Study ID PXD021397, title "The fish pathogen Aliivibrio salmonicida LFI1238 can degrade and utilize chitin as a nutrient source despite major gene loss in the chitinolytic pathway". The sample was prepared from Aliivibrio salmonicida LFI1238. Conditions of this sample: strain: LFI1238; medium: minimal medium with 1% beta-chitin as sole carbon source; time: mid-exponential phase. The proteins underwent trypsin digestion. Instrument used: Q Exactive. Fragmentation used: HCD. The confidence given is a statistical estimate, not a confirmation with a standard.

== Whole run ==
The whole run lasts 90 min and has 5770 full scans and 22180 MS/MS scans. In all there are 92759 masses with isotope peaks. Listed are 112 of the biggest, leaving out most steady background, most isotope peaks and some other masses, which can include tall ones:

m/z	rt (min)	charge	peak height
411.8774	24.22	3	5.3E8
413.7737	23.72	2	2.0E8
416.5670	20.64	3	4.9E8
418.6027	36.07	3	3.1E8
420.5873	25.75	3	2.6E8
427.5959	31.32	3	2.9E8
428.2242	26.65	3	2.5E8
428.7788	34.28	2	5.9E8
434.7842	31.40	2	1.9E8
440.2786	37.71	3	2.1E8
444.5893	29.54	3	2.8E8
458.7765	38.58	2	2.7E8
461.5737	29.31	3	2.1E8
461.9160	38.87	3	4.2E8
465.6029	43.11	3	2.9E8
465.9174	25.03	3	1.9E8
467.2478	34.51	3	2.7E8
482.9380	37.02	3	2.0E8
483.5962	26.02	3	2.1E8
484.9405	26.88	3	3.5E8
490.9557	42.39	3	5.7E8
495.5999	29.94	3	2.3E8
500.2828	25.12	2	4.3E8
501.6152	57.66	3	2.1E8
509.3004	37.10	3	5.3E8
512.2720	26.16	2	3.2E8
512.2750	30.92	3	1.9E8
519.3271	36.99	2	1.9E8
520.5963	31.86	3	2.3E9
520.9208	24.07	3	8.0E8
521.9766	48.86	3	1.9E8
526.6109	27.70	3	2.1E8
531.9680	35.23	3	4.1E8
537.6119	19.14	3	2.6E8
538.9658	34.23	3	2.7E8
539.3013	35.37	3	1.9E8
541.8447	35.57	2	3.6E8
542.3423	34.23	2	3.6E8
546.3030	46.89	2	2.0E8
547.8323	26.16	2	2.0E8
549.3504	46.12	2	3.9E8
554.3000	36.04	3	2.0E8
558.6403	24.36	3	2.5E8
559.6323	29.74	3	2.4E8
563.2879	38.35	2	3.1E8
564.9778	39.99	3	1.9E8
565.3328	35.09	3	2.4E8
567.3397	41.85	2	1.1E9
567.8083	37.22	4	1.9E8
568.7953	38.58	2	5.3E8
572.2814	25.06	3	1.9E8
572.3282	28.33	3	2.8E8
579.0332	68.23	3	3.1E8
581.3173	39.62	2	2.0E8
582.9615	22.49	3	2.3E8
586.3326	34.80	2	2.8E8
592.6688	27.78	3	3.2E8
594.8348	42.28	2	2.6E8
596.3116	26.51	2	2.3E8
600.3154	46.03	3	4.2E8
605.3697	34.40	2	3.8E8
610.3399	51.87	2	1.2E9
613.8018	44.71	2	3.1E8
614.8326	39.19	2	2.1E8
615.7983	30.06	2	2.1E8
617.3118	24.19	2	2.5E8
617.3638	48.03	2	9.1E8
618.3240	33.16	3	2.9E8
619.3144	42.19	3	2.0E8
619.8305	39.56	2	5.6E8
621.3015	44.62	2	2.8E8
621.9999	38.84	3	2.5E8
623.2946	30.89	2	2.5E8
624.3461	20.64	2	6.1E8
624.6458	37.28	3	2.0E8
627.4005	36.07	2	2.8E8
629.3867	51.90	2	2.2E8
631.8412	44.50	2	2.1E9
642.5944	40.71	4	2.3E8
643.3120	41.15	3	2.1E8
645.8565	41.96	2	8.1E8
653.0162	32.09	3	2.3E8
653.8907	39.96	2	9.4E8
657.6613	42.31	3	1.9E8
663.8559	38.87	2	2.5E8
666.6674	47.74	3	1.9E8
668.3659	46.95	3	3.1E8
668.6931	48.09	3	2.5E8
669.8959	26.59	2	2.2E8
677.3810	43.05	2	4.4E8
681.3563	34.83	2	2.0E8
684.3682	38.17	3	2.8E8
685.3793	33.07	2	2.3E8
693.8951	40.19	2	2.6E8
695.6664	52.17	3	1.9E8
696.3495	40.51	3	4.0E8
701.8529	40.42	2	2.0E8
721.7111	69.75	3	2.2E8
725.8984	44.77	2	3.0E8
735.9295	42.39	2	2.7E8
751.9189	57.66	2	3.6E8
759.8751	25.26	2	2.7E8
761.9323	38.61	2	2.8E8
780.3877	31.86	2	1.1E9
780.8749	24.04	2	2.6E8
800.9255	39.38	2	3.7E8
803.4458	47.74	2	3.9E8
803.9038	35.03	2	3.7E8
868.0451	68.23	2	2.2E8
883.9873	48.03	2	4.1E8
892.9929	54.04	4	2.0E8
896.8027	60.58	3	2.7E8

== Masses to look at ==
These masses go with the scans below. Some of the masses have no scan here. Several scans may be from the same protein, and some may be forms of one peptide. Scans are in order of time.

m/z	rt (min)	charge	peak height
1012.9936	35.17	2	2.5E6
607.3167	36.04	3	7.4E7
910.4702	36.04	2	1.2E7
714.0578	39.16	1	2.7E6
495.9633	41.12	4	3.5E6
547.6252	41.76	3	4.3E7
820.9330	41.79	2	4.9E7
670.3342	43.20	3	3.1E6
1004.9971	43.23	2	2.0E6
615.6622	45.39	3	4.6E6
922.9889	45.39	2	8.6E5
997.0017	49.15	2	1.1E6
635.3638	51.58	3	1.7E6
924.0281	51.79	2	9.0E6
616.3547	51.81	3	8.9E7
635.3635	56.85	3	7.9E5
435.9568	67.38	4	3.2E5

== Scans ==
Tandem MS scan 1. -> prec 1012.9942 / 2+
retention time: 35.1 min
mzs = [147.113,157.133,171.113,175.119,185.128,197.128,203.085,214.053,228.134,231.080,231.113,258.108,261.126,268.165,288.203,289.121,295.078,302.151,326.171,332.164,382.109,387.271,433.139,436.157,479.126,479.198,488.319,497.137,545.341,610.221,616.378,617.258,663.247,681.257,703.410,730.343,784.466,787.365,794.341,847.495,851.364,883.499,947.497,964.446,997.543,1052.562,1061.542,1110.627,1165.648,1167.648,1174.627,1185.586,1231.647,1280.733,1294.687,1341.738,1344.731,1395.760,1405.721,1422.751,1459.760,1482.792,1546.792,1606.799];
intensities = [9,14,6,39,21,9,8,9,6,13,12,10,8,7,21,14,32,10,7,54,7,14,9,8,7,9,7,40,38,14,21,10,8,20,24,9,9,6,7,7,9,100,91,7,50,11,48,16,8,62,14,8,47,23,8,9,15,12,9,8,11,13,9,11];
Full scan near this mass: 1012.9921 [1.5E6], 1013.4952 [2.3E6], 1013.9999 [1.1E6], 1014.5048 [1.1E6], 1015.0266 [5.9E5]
Ion assignments: 175.119 = y1; 288.203 = y2; 387.271 = y3; 488.319 = y4; 545.341 = y5; 616.378 = y6; 703.410 = y7; 947.497 = y9; 1061.542 = y10; 1174.627 = y11; 1231.647 = y12; 1344.731 = y13; 1459.760 = y14; 1546.792 = y15; 185.128 = b2; 479.198 = b4; 681.257 = b6; 794.341 = b7; 851.364 = b8; 964.446 = b9; 883.499 = y9-CH4SO; 997.543 = y10-CH4SO; 1110.627 = y11-CH4SO; 1167.648 = y12-CH4SO; 1280.733 = y13-CH4SO; 1395.760 = y14-CH4SO; 1482.792 = y15-CH4SO; 663.247 = b6-H2O; 157.133 = a2; 171.113 = int(LG); 228.134 = int(LN); 295.078 = int(MM[Dioxidation]); 382.109 = int(MM[Dioxidation]S); 497.137 = int(MM[Dioxidation]SD)
Best candidate: AIMM[Dioxidation]SDLGLNPM[Oxidation]SAGTVIR
Estimated confidence: favoured, 70%
Lower-ranked matches: AIM[Dioxidation]MSDLGLNPM[Oxidation]SAGTVIR, outside chance, 20%
The doubt is over which residue is modified.

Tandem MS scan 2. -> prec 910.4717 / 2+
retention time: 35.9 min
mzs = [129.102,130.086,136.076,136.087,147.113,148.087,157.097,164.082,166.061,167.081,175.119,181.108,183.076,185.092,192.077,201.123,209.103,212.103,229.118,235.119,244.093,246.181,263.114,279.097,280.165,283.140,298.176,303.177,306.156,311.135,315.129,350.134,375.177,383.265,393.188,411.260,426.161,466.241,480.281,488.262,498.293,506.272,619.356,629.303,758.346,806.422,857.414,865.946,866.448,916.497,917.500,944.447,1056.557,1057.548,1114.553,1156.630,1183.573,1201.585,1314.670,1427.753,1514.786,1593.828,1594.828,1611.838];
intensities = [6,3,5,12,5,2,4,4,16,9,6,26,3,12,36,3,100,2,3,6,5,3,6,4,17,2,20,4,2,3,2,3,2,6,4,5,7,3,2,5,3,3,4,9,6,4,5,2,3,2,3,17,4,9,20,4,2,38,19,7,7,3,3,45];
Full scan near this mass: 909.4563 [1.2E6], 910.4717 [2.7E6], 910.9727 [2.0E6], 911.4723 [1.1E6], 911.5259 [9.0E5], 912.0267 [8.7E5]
Ion assignments: 175.119 = y1; 303.177 = y3; 466.241 = y4; 629.303 = y5; 758.346 = y6; 857.414 = y7; 944.447 = y8; 1114.553 = y10; 1201.585 = y11; 1314.670 = y12; 1427.753 = y13; 1514.786 = y14; 1611.838 = y15; 806.422 = y15++; 209.103 = b2; 306.156 = b3; 393.188 = b4; 506.272 = b5; 619.356 = b6; 1183.573 = y11-H2O; 1593.828 = y15-H2O; 865.946 = y16-H2O++; 375.177 = b4-H2O; 488.262 = b5-H2O; 181.108 = a2; 157.097 = int(PS-CO); 167.081 = int(PS-H2O); 185.092 = int(PS); 201.123 = int(SL); 229.118 = int(VE); 235.119 = int(HP); 280.165 = int(PSL-H2O); 298.176 = int(PSL); 411.260 = int(PSLL); 498.293 = int(PSLLS); 136.076 = imm(Y); 866.448 = y16-H2O++ iso1; 1594.828 = y15-H2O iso1
Best candidate: AHPSLLSGLSVEYYGAR
Estimated confidence: secure, 99%

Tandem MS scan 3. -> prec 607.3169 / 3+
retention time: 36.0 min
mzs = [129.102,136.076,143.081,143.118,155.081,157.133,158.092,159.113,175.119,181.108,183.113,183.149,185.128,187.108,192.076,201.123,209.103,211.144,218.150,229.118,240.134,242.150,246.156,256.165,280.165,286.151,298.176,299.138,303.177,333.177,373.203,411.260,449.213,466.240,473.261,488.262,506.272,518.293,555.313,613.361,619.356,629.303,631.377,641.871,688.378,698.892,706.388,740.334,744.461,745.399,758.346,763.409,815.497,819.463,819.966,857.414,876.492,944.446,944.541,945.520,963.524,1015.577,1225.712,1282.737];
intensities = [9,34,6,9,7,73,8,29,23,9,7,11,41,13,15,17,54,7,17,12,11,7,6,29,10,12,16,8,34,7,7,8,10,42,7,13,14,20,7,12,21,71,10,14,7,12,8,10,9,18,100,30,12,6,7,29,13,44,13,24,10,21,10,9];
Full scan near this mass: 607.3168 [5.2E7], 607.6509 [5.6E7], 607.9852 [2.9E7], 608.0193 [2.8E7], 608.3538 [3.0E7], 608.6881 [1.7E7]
Same neutral mass as scan 2, in a different charge state and at about the same time. Shared peaks include scan 2's b6, y1, y3, y4, y5, y6, y7 and y8.
Ion assignments: 175.119 = y1; 246.156 = y2; 303.177 = y3; 466.240 = y4; 629.303 = y5; 758.346 = y6; 857.414 = y7; 944.446 = y8; 209.103 = b2; 506.272 = b5; 619.356 = b6; 706.388 = b7; 763.409 = b8; 876.492 = b9; 963.524 = b10; 158.092 = y1-NH3; 286.151 = y3-NH3; 449.213 = y4-NH3; 740.334 = y6-H2O; 488.262 = b5-H2O; 688.378 = b7-H2O; 745.399 = b8-H2O; 373.203 = b8-H2O++; 945.520 = b10-H2O; 473.261 = b10-H2O++; 181.108 = a2; 159.113 = int(SV-CO); 183.113 = int(SL-H2O); 187.108 = int(SV); 201.123 = int(SL); 229.118 = int(VE); 280.165 = int(PSL-H2O); 298.176 = int(PSL); 411.260 = int(PSLL); 555.313 = int(PSLLSG); 136.076 = imm(Y)
Best candidate: AHPSLLSGLSVEYYGAR
Estimated confidence: secure, 99%
Apparently also in the isolation window: AIAAVNGPIAEALIGKDAK (3+, m/z 608.02): 185.128 = b2; 218.150 = y2; 256.165 = b3; 333.177 = y3; 518.293 = y5; 631.377 = y6; 744.461 = y7; 815.497 = y8; 944.541 = y9; 1015.577 = y10; 1225.712 = y12; 1282.737 = y13

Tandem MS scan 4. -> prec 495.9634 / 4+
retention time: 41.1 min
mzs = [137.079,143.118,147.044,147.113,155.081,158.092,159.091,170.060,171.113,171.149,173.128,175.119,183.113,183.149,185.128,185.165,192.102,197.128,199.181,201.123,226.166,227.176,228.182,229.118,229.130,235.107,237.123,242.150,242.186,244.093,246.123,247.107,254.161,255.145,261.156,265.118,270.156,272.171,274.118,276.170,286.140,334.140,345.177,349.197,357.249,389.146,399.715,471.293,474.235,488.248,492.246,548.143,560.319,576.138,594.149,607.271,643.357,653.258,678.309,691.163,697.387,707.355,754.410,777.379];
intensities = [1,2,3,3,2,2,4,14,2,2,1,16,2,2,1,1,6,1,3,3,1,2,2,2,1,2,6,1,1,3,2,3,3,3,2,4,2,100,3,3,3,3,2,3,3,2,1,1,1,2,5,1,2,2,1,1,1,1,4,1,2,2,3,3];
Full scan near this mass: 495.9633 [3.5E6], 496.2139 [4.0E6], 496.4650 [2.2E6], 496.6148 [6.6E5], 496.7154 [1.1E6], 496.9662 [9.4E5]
Ion assignments: -
Best candidate: none found

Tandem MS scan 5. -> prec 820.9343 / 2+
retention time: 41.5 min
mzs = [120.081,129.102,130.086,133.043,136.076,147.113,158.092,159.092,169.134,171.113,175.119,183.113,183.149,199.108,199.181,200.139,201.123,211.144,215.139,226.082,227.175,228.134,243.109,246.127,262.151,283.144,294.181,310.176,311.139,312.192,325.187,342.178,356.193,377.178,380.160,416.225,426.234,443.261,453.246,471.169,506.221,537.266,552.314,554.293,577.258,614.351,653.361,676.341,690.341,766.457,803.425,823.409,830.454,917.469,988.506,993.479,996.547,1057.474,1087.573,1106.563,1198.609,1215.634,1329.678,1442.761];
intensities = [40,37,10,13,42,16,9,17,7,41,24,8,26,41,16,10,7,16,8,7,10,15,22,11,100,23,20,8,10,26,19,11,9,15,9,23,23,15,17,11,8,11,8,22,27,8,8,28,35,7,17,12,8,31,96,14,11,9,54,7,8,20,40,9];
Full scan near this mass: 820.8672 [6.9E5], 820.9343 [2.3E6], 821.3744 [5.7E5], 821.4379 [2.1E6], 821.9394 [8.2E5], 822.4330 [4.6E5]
Ion assignments: 175.119 = y1; 262.151 = y2; 377.178 = y3; 506.221 = y4; 577.258 = y5; 690.341 = y6; 803.425 = y7; 917.469 = y8; 988.506 = y9; 1087.573 = y10; 1215.634 = y11; 1329.678 = y12; 1442.761 = y13; 199.108 = b2; 312.192 = b3; 426.234 = b4; 554.293 = b5; 653.361 = b6; 158.092 = y1-NH3; 1198.609 = y11-NH3; 294.181 = b3-H2O; 537.266 = b5-NH3; 171.113 = a2; 183.149 = int(PI-CO); 199.181 = int(II-CO); 200.139 = int(IN-CO); 211.144 = int(PI); 227.175 = int(II); 228.134 = int(IN); 243.109 = int(NQ); 325.187 = int(PIN); 342.178 = int(NQV); 356.193 = int(INQ); 453.246 = int(PINQ); 552.314 = int(PINQV)
Best candidate: TPINQVANIIAEDSR
Estimated confidence: secure, 99%

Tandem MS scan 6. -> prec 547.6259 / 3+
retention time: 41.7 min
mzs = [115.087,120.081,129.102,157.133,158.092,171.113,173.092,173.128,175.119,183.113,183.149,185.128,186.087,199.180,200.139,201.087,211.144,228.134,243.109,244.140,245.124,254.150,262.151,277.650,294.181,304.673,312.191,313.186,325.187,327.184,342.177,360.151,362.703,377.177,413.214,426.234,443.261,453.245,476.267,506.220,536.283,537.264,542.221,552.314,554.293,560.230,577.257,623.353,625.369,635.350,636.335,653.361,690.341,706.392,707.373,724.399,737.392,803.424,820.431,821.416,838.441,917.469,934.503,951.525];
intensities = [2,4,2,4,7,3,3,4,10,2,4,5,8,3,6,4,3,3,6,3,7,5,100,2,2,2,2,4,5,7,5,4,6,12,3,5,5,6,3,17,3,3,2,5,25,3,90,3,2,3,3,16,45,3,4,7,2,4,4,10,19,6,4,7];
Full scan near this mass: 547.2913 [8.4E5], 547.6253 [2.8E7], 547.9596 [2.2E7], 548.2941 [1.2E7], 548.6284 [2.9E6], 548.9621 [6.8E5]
The same neutral mass as scan 5, in a different charge state and at about the same time. Shared peaks include that scan's y1, y2, y3, y4, y5, y6, y7 and y8.
Ion assignments: 175.119 = y1; 262.151 = y2; 377.177 = y3; 506.220 = y4; 577.257 = y5; 690.341 = y6; 803.424 = y7; 917.469 = y8; 312.191 = b3; 426.234 = b4; 554.293 = b5; 653.361 = b6; 724.399 = b7; 838.441 = b8; 951.525 = b9; 158.092 = y1-NH3; 244.140 = y2-H2O; 245.124 = y2-NH3; 360.151 = y3-NH3; 560.230 = y5-NH3; 294.181 = b3-H2O; 536.283 = b5-H2O; 537.264 = b5-NH3; 635.350 = b6-H2O; 636.335 = b6-NH3; 706.392 = b7-H2O; 707.373 = b7-NH3; 820.431 = b8-H2O; 821.416 = b8-NH3; 934.503 = b9-NH3; 171.113 = a2; 625.369 = a6; 157.133 = int(IA-CO); 173.092 = int(AE-CO); 183.149 = int(PI-CO); 185.128 = int(IA); 186.087 = int(AN); 200.139 = int(IN-CO); 201.087 = int(AE); 211.144 = int(PI); 228.134 = int(IN); 243.109 = int(NQ); 325.187 = int(PIN); 342.177 = int(NQV); 413.214 = int(NQVA); 453.245 = int(PINQ); 552.314 = int(PINQV); 623.353 = int(PINQVA)
Best candidate: TPINQVANIIAEDSR
Estimated confidence: secure, 98%

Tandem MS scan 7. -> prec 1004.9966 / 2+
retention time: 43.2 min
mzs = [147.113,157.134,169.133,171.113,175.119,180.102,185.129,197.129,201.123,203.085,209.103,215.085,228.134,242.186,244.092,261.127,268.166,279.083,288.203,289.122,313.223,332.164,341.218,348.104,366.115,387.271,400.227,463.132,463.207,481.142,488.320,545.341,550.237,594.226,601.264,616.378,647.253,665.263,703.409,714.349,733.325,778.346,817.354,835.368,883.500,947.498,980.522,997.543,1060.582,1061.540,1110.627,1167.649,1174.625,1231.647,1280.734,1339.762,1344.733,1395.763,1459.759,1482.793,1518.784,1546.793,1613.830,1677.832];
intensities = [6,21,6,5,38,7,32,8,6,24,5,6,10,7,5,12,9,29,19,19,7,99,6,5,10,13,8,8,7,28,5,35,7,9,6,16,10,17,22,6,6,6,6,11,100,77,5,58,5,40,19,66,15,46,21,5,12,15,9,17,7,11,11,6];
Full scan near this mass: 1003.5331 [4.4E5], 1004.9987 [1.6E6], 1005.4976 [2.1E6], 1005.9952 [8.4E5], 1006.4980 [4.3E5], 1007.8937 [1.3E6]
Ion assignments: 175.119 = y1; 288.203 = y2; 387.271 = y3; 488.320 = y4; 545.341 = y5; 616.378 = y6; 703.409 = y7; 947.498 = y9; 1061.540 = y10; 1174.625 = y11; 1231.647 = y12; 1344.733 = y13; 1459.759 = y14; 1546.793 = y15; 1677.832 = y16; 185.129 = b2; 332.164 = b3; 463.207 = b4; 550.237 = b5; 665.263 = b6; 778.346 = b7; 835.368 = b8; 883.500 = y9-CH4SO; 997.543 = y10-CH4SO; 1110.627 = y11-CH4SO; 1167.649 = y12-CH4SO; 1280.734 = y13-CH4SO; 1395.763 = y14-CH4SO; 1482.793 = y15-CH4SO; 1613.830 = y16-CH4SO; 268.166 = b3-CH4SO; 601.264 = b6-CH4SO; 647.253 = b6-H2O; 714.349 = b7-CH4SO; 817.354 = b8-H2O; 157.134 = a2; 171.113 = int(LG); 201.123 = int(TV); 228.134 = int(LN); 261.127 = int(IM[Oxidation]); 279.083 = int(M[Oxidation]M); 348.104 = int(M[Oxidation]MS-H2O); 366.115 = int(M[Oxidation]MS); 481.142 = int(M[Oxidation]MSD)
Best candidate: AIM[Oxidation]MSDLGLNPM[Oxidation]SAGTVIR
Estimated confidence: secure, 99%

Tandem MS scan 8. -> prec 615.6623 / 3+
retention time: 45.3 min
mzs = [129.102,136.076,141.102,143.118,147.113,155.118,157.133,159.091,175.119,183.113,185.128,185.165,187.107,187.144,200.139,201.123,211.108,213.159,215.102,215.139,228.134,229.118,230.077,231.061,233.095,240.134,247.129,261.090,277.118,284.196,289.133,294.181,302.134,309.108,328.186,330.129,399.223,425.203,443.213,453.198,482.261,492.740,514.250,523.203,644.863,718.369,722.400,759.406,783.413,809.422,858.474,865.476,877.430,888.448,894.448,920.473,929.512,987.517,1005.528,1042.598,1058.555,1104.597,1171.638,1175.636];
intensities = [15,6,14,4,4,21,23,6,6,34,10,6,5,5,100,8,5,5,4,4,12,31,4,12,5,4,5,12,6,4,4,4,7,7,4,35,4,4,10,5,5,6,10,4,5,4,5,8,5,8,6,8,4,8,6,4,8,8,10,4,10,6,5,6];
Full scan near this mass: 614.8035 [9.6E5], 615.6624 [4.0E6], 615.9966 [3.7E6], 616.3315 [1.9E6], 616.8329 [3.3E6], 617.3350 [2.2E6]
Ion assignments: 247.129 = y2; 877.430 = y7; 1005.528 = y8; 1104.597 = y9; 1175.636 = y10; 644.863 = y11++; 809.422 = y14++; 228.134 = b2; 229.118 = y2-H2O; 987.517 = y8-H2O; 211.108 = b2-NH3; 200.139 = a2; 284.196 = int(VLA); 328.186 = int(DVL); 330.129 = int(DDV); 399.223 = int(DVLA); 443.213 = int(IDDV)
Best candidate: NIDDVLAVKEKELMEV
Estimated confidence: probable, 90%

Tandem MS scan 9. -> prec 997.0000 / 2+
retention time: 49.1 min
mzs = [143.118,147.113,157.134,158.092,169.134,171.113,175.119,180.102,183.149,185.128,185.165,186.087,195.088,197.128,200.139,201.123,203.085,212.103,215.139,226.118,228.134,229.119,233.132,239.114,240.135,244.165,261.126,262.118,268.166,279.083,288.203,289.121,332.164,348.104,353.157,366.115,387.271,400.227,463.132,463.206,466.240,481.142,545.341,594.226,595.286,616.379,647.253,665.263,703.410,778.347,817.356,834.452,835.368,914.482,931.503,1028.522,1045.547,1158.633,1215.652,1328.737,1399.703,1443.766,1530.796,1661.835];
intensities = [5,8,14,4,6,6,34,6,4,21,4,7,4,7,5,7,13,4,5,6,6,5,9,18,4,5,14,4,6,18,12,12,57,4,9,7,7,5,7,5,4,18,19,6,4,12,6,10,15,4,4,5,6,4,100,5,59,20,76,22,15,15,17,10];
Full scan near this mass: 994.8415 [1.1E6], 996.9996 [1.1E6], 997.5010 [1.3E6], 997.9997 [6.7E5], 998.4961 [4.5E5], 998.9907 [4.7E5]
Relative to scan 7, this peptide measures about 15.99 Da lighter. Shared peaks include scan 7's b7, b8, y1, y2, y3, y5, y6 and y7. Moved by the same mass: scan 7's y9 to 931.503, y10 to 1045.547, y11 to 1158.633, y12 to 1215.652, y13 to 1328.737.
Ion assignments: 175.119 = y1; 288.203 = y2; 387.271 = y3; 545.341 = y5; 616.379 = y6; 703.410 = y7; 834.452 = y8; 931.503 = y9; 1045.547 = y10; 1158.633 = y11; 1215.652 = y12; 1328.737 = y13; 1443.766 = y14; 1530.796 = y15; 1661.835 = y16; 185.128 = b2; 332.164 = b3; 463.206 = b4; 665.263 = b6; 778.347 = b7; 835.368 = b8; 158.092 = y1-NH3; 914.482 = y9-NH3; 1028.522 = y10-NH3; 268.166 = b3-CH4SO; 647.253 = b6-H2O; 817.356 = b8-H2O; 157.134 = a2; 143.118 = int(LG-CO); 171.113 = int(LG); 200.139 = int(LN-CO); 201.123 = int(TV); 212.103 = int(NP); 228.134 = int(LN); 229.119 = int(DL); 233.132 = int(IM[Oxidation]-CO); 261.126 = int(IM[Oxidation]); 279.083 = int(M[Oxidation]M); 348.104 = int(M[Oxidation]MS-H2O); 366.115 = int(M[Oxidation]MS); 481.142 = int(M[Oxidation]MSD)
Best candidate: AIM[Oxidation]MSDLGLNPMSAGTVIR
Estimated confidence: secure, 99%

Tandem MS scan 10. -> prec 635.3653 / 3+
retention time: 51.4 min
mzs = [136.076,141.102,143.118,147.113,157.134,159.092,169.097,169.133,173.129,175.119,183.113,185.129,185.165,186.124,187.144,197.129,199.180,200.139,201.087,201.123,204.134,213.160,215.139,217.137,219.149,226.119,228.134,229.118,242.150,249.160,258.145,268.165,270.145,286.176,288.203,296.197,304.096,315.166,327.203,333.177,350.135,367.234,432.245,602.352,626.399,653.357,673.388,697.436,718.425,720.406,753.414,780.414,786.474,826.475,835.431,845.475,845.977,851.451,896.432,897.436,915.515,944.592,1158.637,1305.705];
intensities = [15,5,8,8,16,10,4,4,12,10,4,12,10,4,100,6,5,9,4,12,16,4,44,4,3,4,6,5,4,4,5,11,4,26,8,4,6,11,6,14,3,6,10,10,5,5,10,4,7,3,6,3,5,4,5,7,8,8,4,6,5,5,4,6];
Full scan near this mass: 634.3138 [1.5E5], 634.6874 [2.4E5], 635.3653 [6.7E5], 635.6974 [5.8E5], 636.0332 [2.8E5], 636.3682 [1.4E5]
Ion assignments: 204.134 = y1; 333.177 = y2; 432.245 = y3; 602.352 = y5; 673.388 = y6; 786.474 = y7; 915.515 = y8; 1158.637 = y10; 1305.705 = y11; 653.357 = y11++; 753.414 = y13++; 845.475 = y15++; 215.139 = b2; 286.176 = b3; 186.124 = y1-H2O; 315.166 = y2-H2O; 197.129 = b2-H2O; 268.165 = b3-H2O; 187.144 = a2; 157.134 = int(LA-CO); 173.129 = int(TV-CO); 183.113 = int(TV-H2O); 185.129 = int(LA); 185.165 = int(LV-CO); 201.123 = int(TV); 213.160 = int(LV); 229.118 = int(VE); 242.150 = int(LAG); 258.145 = int(KE); 845.977 = y15++ iso1
Best candidate: TLAITVFDKELAGLVEK[Carbamidomethyl]
Estimated confidence: favoured, 70%
Lower-ranked matches: anything else, outside chance, 30%

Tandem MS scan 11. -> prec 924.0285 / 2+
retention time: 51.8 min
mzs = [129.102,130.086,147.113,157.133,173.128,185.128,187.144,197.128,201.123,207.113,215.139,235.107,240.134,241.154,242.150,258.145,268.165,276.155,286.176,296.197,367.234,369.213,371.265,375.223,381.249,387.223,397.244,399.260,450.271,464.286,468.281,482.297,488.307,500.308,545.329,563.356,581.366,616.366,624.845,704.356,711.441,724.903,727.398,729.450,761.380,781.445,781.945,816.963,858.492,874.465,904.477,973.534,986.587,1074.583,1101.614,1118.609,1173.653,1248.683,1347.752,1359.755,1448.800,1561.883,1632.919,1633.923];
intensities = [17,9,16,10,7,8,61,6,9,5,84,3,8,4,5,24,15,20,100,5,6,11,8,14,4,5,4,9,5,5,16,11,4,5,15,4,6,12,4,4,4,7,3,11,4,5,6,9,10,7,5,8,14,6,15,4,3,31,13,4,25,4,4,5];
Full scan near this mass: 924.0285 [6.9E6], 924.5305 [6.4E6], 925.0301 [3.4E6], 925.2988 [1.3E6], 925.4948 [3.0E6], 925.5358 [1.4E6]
Ion assignments: 147.113 = y1; 276.155 = y2; 375.223 = y3; 488.307 = y4; 545.329 = y5; 616.366 = y6; 729.450 = y7; 858.492 = y8; 986.587 = y9; 1101.614 = y10; 1248.683 = y11; 624.845 = y11++; 1347.752 = y12; 1448.800 = y13; 724.903 = y13++; 1561.883 = y14; 781.445 = y14++; 1632.919 = y15; 816.963 = y15++; 215.139 = b2; 286.176 = b3; 399.260 = b4; 500.308 = b5; 1118.609 = b10; 1359.755 = b13; 129.102 = y1-H2O; 130.086 = y1-NH3; 258.145 = y2-H2O; 711.441 = y7-H2O; 197.128 = b2-H2O; 268.165 = b3-H2O; 381.249 = b4-H2O; 482.297 = b5-H2O; 581.366 = b6-H2O; 187.144 = a2; 371.265 = a4; 157.133 = int(LA-CO); 173.128 = int(TV-CO); 185.128 = int(LA); 201.123 = int(TV); 242.150 = int(LAG); 781.945 = y14++ iso1; 1633.923 = y15 iso1
Best candidate: TLAITVFDKELAGLVEK
Estimated confidence: secure, 99%

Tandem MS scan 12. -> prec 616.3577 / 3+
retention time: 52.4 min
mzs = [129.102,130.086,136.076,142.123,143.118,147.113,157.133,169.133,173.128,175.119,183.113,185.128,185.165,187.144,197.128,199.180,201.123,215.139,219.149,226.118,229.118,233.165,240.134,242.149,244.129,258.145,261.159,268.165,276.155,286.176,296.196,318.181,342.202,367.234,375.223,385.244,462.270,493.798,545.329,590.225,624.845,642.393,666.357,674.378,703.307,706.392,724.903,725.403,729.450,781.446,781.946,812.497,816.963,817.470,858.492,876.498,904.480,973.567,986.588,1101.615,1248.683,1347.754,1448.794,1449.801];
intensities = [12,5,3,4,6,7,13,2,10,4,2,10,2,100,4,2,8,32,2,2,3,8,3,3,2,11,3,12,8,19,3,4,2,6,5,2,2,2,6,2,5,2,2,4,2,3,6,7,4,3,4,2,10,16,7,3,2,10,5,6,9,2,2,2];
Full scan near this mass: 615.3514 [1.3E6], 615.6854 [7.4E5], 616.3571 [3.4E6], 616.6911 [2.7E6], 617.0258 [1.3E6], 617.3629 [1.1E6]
Same neutral mass as scan 11, in a different charge state. Shared peaks include that scan's y10, y11, y11++, y12, y13, y13++, y14++ and y15++.
Ion assignments: 147.113 = y1; 276.155 = y2; 375.223 = y3; 545.329 = y5; 729.450 = y7; 858.492 = y8; 986.588 = y9; 493.798 = y9++; 1101.615 = y10; 1248.683 = y11; 624.845 = y11++; 1347.754 = y12; 674.378 = y12++; 1448.794 = y13; 724.903 = y13++; 781.446 = y14++; 816.963 = y15++; 215.139 = b2; 286.176 = b3; 129.102 = y1-H2O; 130.086 = y1-NH3; 258.145 = y2-H2O; 197.128 = b2-H2O; 268.165 = b3-H2O; 187.144 = a2; 157.133 = int(LA-CO); 173.128 = int(TV-CO); 183.113 = int(TV-H2O); 185.128 = int(LA); 201.123 = int(TV); 229.118 = int(VE); 242.149 = int(LAG); 244.129 = int(DK); 342.202 = int(LVE); 385.244 = int(AITV); 725.403 = y13++ iso1; 781.946 = y14++ iso1; 817.470 = y15++ iso1; 1449.801 = y13 iso1
Best candidate: TLAITVFDKELAGLVEK
Estimated confidence: secure, 99%
Apparently also in the isolation window: ADM[Oxidation]GGAALVTAGLAM[Oxidation]SILR (3+, m/z 617.32): 175.119 = y1; 590.225 = b7; 703.307 = b8; 706.392 = y6; 876.498 = y8

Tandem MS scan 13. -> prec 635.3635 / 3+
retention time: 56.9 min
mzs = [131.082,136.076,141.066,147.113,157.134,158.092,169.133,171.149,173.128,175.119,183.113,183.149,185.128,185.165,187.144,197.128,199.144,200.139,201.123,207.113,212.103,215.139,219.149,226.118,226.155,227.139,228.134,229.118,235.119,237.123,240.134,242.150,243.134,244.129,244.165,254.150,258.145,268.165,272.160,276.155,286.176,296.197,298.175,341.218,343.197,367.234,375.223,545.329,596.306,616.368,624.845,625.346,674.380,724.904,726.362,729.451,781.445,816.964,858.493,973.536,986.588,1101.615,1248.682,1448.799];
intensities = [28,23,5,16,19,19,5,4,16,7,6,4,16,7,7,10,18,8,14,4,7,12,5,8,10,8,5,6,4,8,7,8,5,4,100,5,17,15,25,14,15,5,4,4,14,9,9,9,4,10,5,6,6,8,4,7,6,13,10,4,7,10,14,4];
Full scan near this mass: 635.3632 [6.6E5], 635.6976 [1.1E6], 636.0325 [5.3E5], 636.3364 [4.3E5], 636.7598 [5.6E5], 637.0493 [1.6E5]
Against scan 12, this peptide measures about 57.02 Da heavier. Shared peaks include scan 12's y10, y11, y11++, y12++, y13, y13++, y14++ and y15++. Shifted by that mass: scan 12's b2 to 272.160, b3 to 343.197.
Ion assignments: 147.113 = y1; 276.155 = y2; 375.223 = y3; 545.329 = y5; 616.368 = y6; 729.451 = y7; 858.493 = y8; 986.588 = y9; 1101.615 = y10; 1248.682 = y11; 624.845 = y11++; 674.380 = y12++; 1448.799 = y13; 724.904 = y13++; 781.445 = y14++; 816.964 = y15++; 272.160 = b2; 343.197 = b3; 258.145 = y2-H2O; 254.150 = b2-H2O; 131.082 = a1; 244.165 = a2; 157.134 = int(LA-CO); 173.128 = int(TV-CO); 183.113 = int(TV-H2O); 185.128 = int(LA); 187.144 = int(IT-CO); 197.128 = int(IT-H2O); 201.123 = int(TV); 215.139 = int(IT); 229.118 = int(VE); 242.150 = int(LAG); 243.134 = int(EL); 244.129 = int(DK); 268.165 = int(AIT-H2O); 286.176 = int(AIT); 341.218 = int(AGLV); 625.346 = y11++ iso1
Best candidate: [Carbamidomethyl]-TLAITVFDKELAGLVEK
Estimated confidence: favoured, 70%
Lower-ranked matches: anything else, outside chance, 30%

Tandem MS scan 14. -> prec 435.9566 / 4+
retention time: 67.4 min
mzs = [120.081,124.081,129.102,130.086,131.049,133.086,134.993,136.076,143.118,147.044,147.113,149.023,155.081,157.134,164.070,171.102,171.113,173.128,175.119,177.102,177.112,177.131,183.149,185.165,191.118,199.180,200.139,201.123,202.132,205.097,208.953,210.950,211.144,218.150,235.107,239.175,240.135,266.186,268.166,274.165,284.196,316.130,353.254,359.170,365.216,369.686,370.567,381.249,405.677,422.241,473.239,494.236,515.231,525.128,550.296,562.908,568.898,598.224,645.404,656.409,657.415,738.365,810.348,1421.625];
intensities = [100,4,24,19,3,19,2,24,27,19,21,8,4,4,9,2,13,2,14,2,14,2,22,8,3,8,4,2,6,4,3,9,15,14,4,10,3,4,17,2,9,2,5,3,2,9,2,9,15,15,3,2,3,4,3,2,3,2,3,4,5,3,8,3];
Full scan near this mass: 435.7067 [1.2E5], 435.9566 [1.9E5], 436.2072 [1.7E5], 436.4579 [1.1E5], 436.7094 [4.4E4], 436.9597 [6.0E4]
Ion assignments: -
Best candidate: not identified

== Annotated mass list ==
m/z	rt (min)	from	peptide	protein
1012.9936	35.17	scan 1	AIMM[Dioxidation]SDLGLNPM[Oxidation]SAGTVIR (site uncertain)	frr
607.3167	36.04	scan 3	AHPSLLSGLSVEYYGAR	frr
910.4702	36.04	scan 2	AHPSLLSGLSVEYYGAR	frr
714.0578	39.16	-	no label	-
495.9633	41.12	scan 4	no label	-
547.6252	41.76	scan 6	TPINQVANIIAEDSR	frr
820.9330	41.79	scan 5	TPINQVANIIAEDSR	frr
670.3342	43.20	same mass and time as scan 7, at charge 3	AIM[Oxidation]MSDLGLNPM[Oxidation]SAGTVIR	frr
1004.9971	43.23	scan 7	AIM[Oxidation]MSDLGLNPM[Oxidation]SAGTVIR	frr
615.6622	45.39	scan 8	NIDDVLAVKEKELMEV	frr
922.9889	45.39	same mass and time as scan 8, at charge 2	NIDDVLAVKEKELMEV	frr
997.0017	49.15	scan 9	AIM[Oxidation]MSDLGLNPMSAGTVIR	frr
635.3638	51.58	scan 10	TLAITVFDKELAGLVEK[Carbamidomethyl] (uncertain)	frr, if the peptide is right
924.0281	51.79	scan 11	TLAITVFDKELAGLVEK	frr
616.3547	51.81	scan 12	TLAITVFDKELAGLVEK	frr
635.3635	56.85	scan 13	[Carbamidomethyl]-TLAITVFDKELAGLVEK (uncertain)	frr, if the peptide is right
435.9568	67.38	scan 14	no label	-

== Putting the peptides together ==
- Scans 1, 2, 3, 5, 6, 7, 8, 9, 11 and 12: 5 peptides of Ribosome-recycling factor (frr, B6EK54). These scans cover residues 32-99 and 170-185 of its 185 residues. Scans 10 and 13 may belong here too.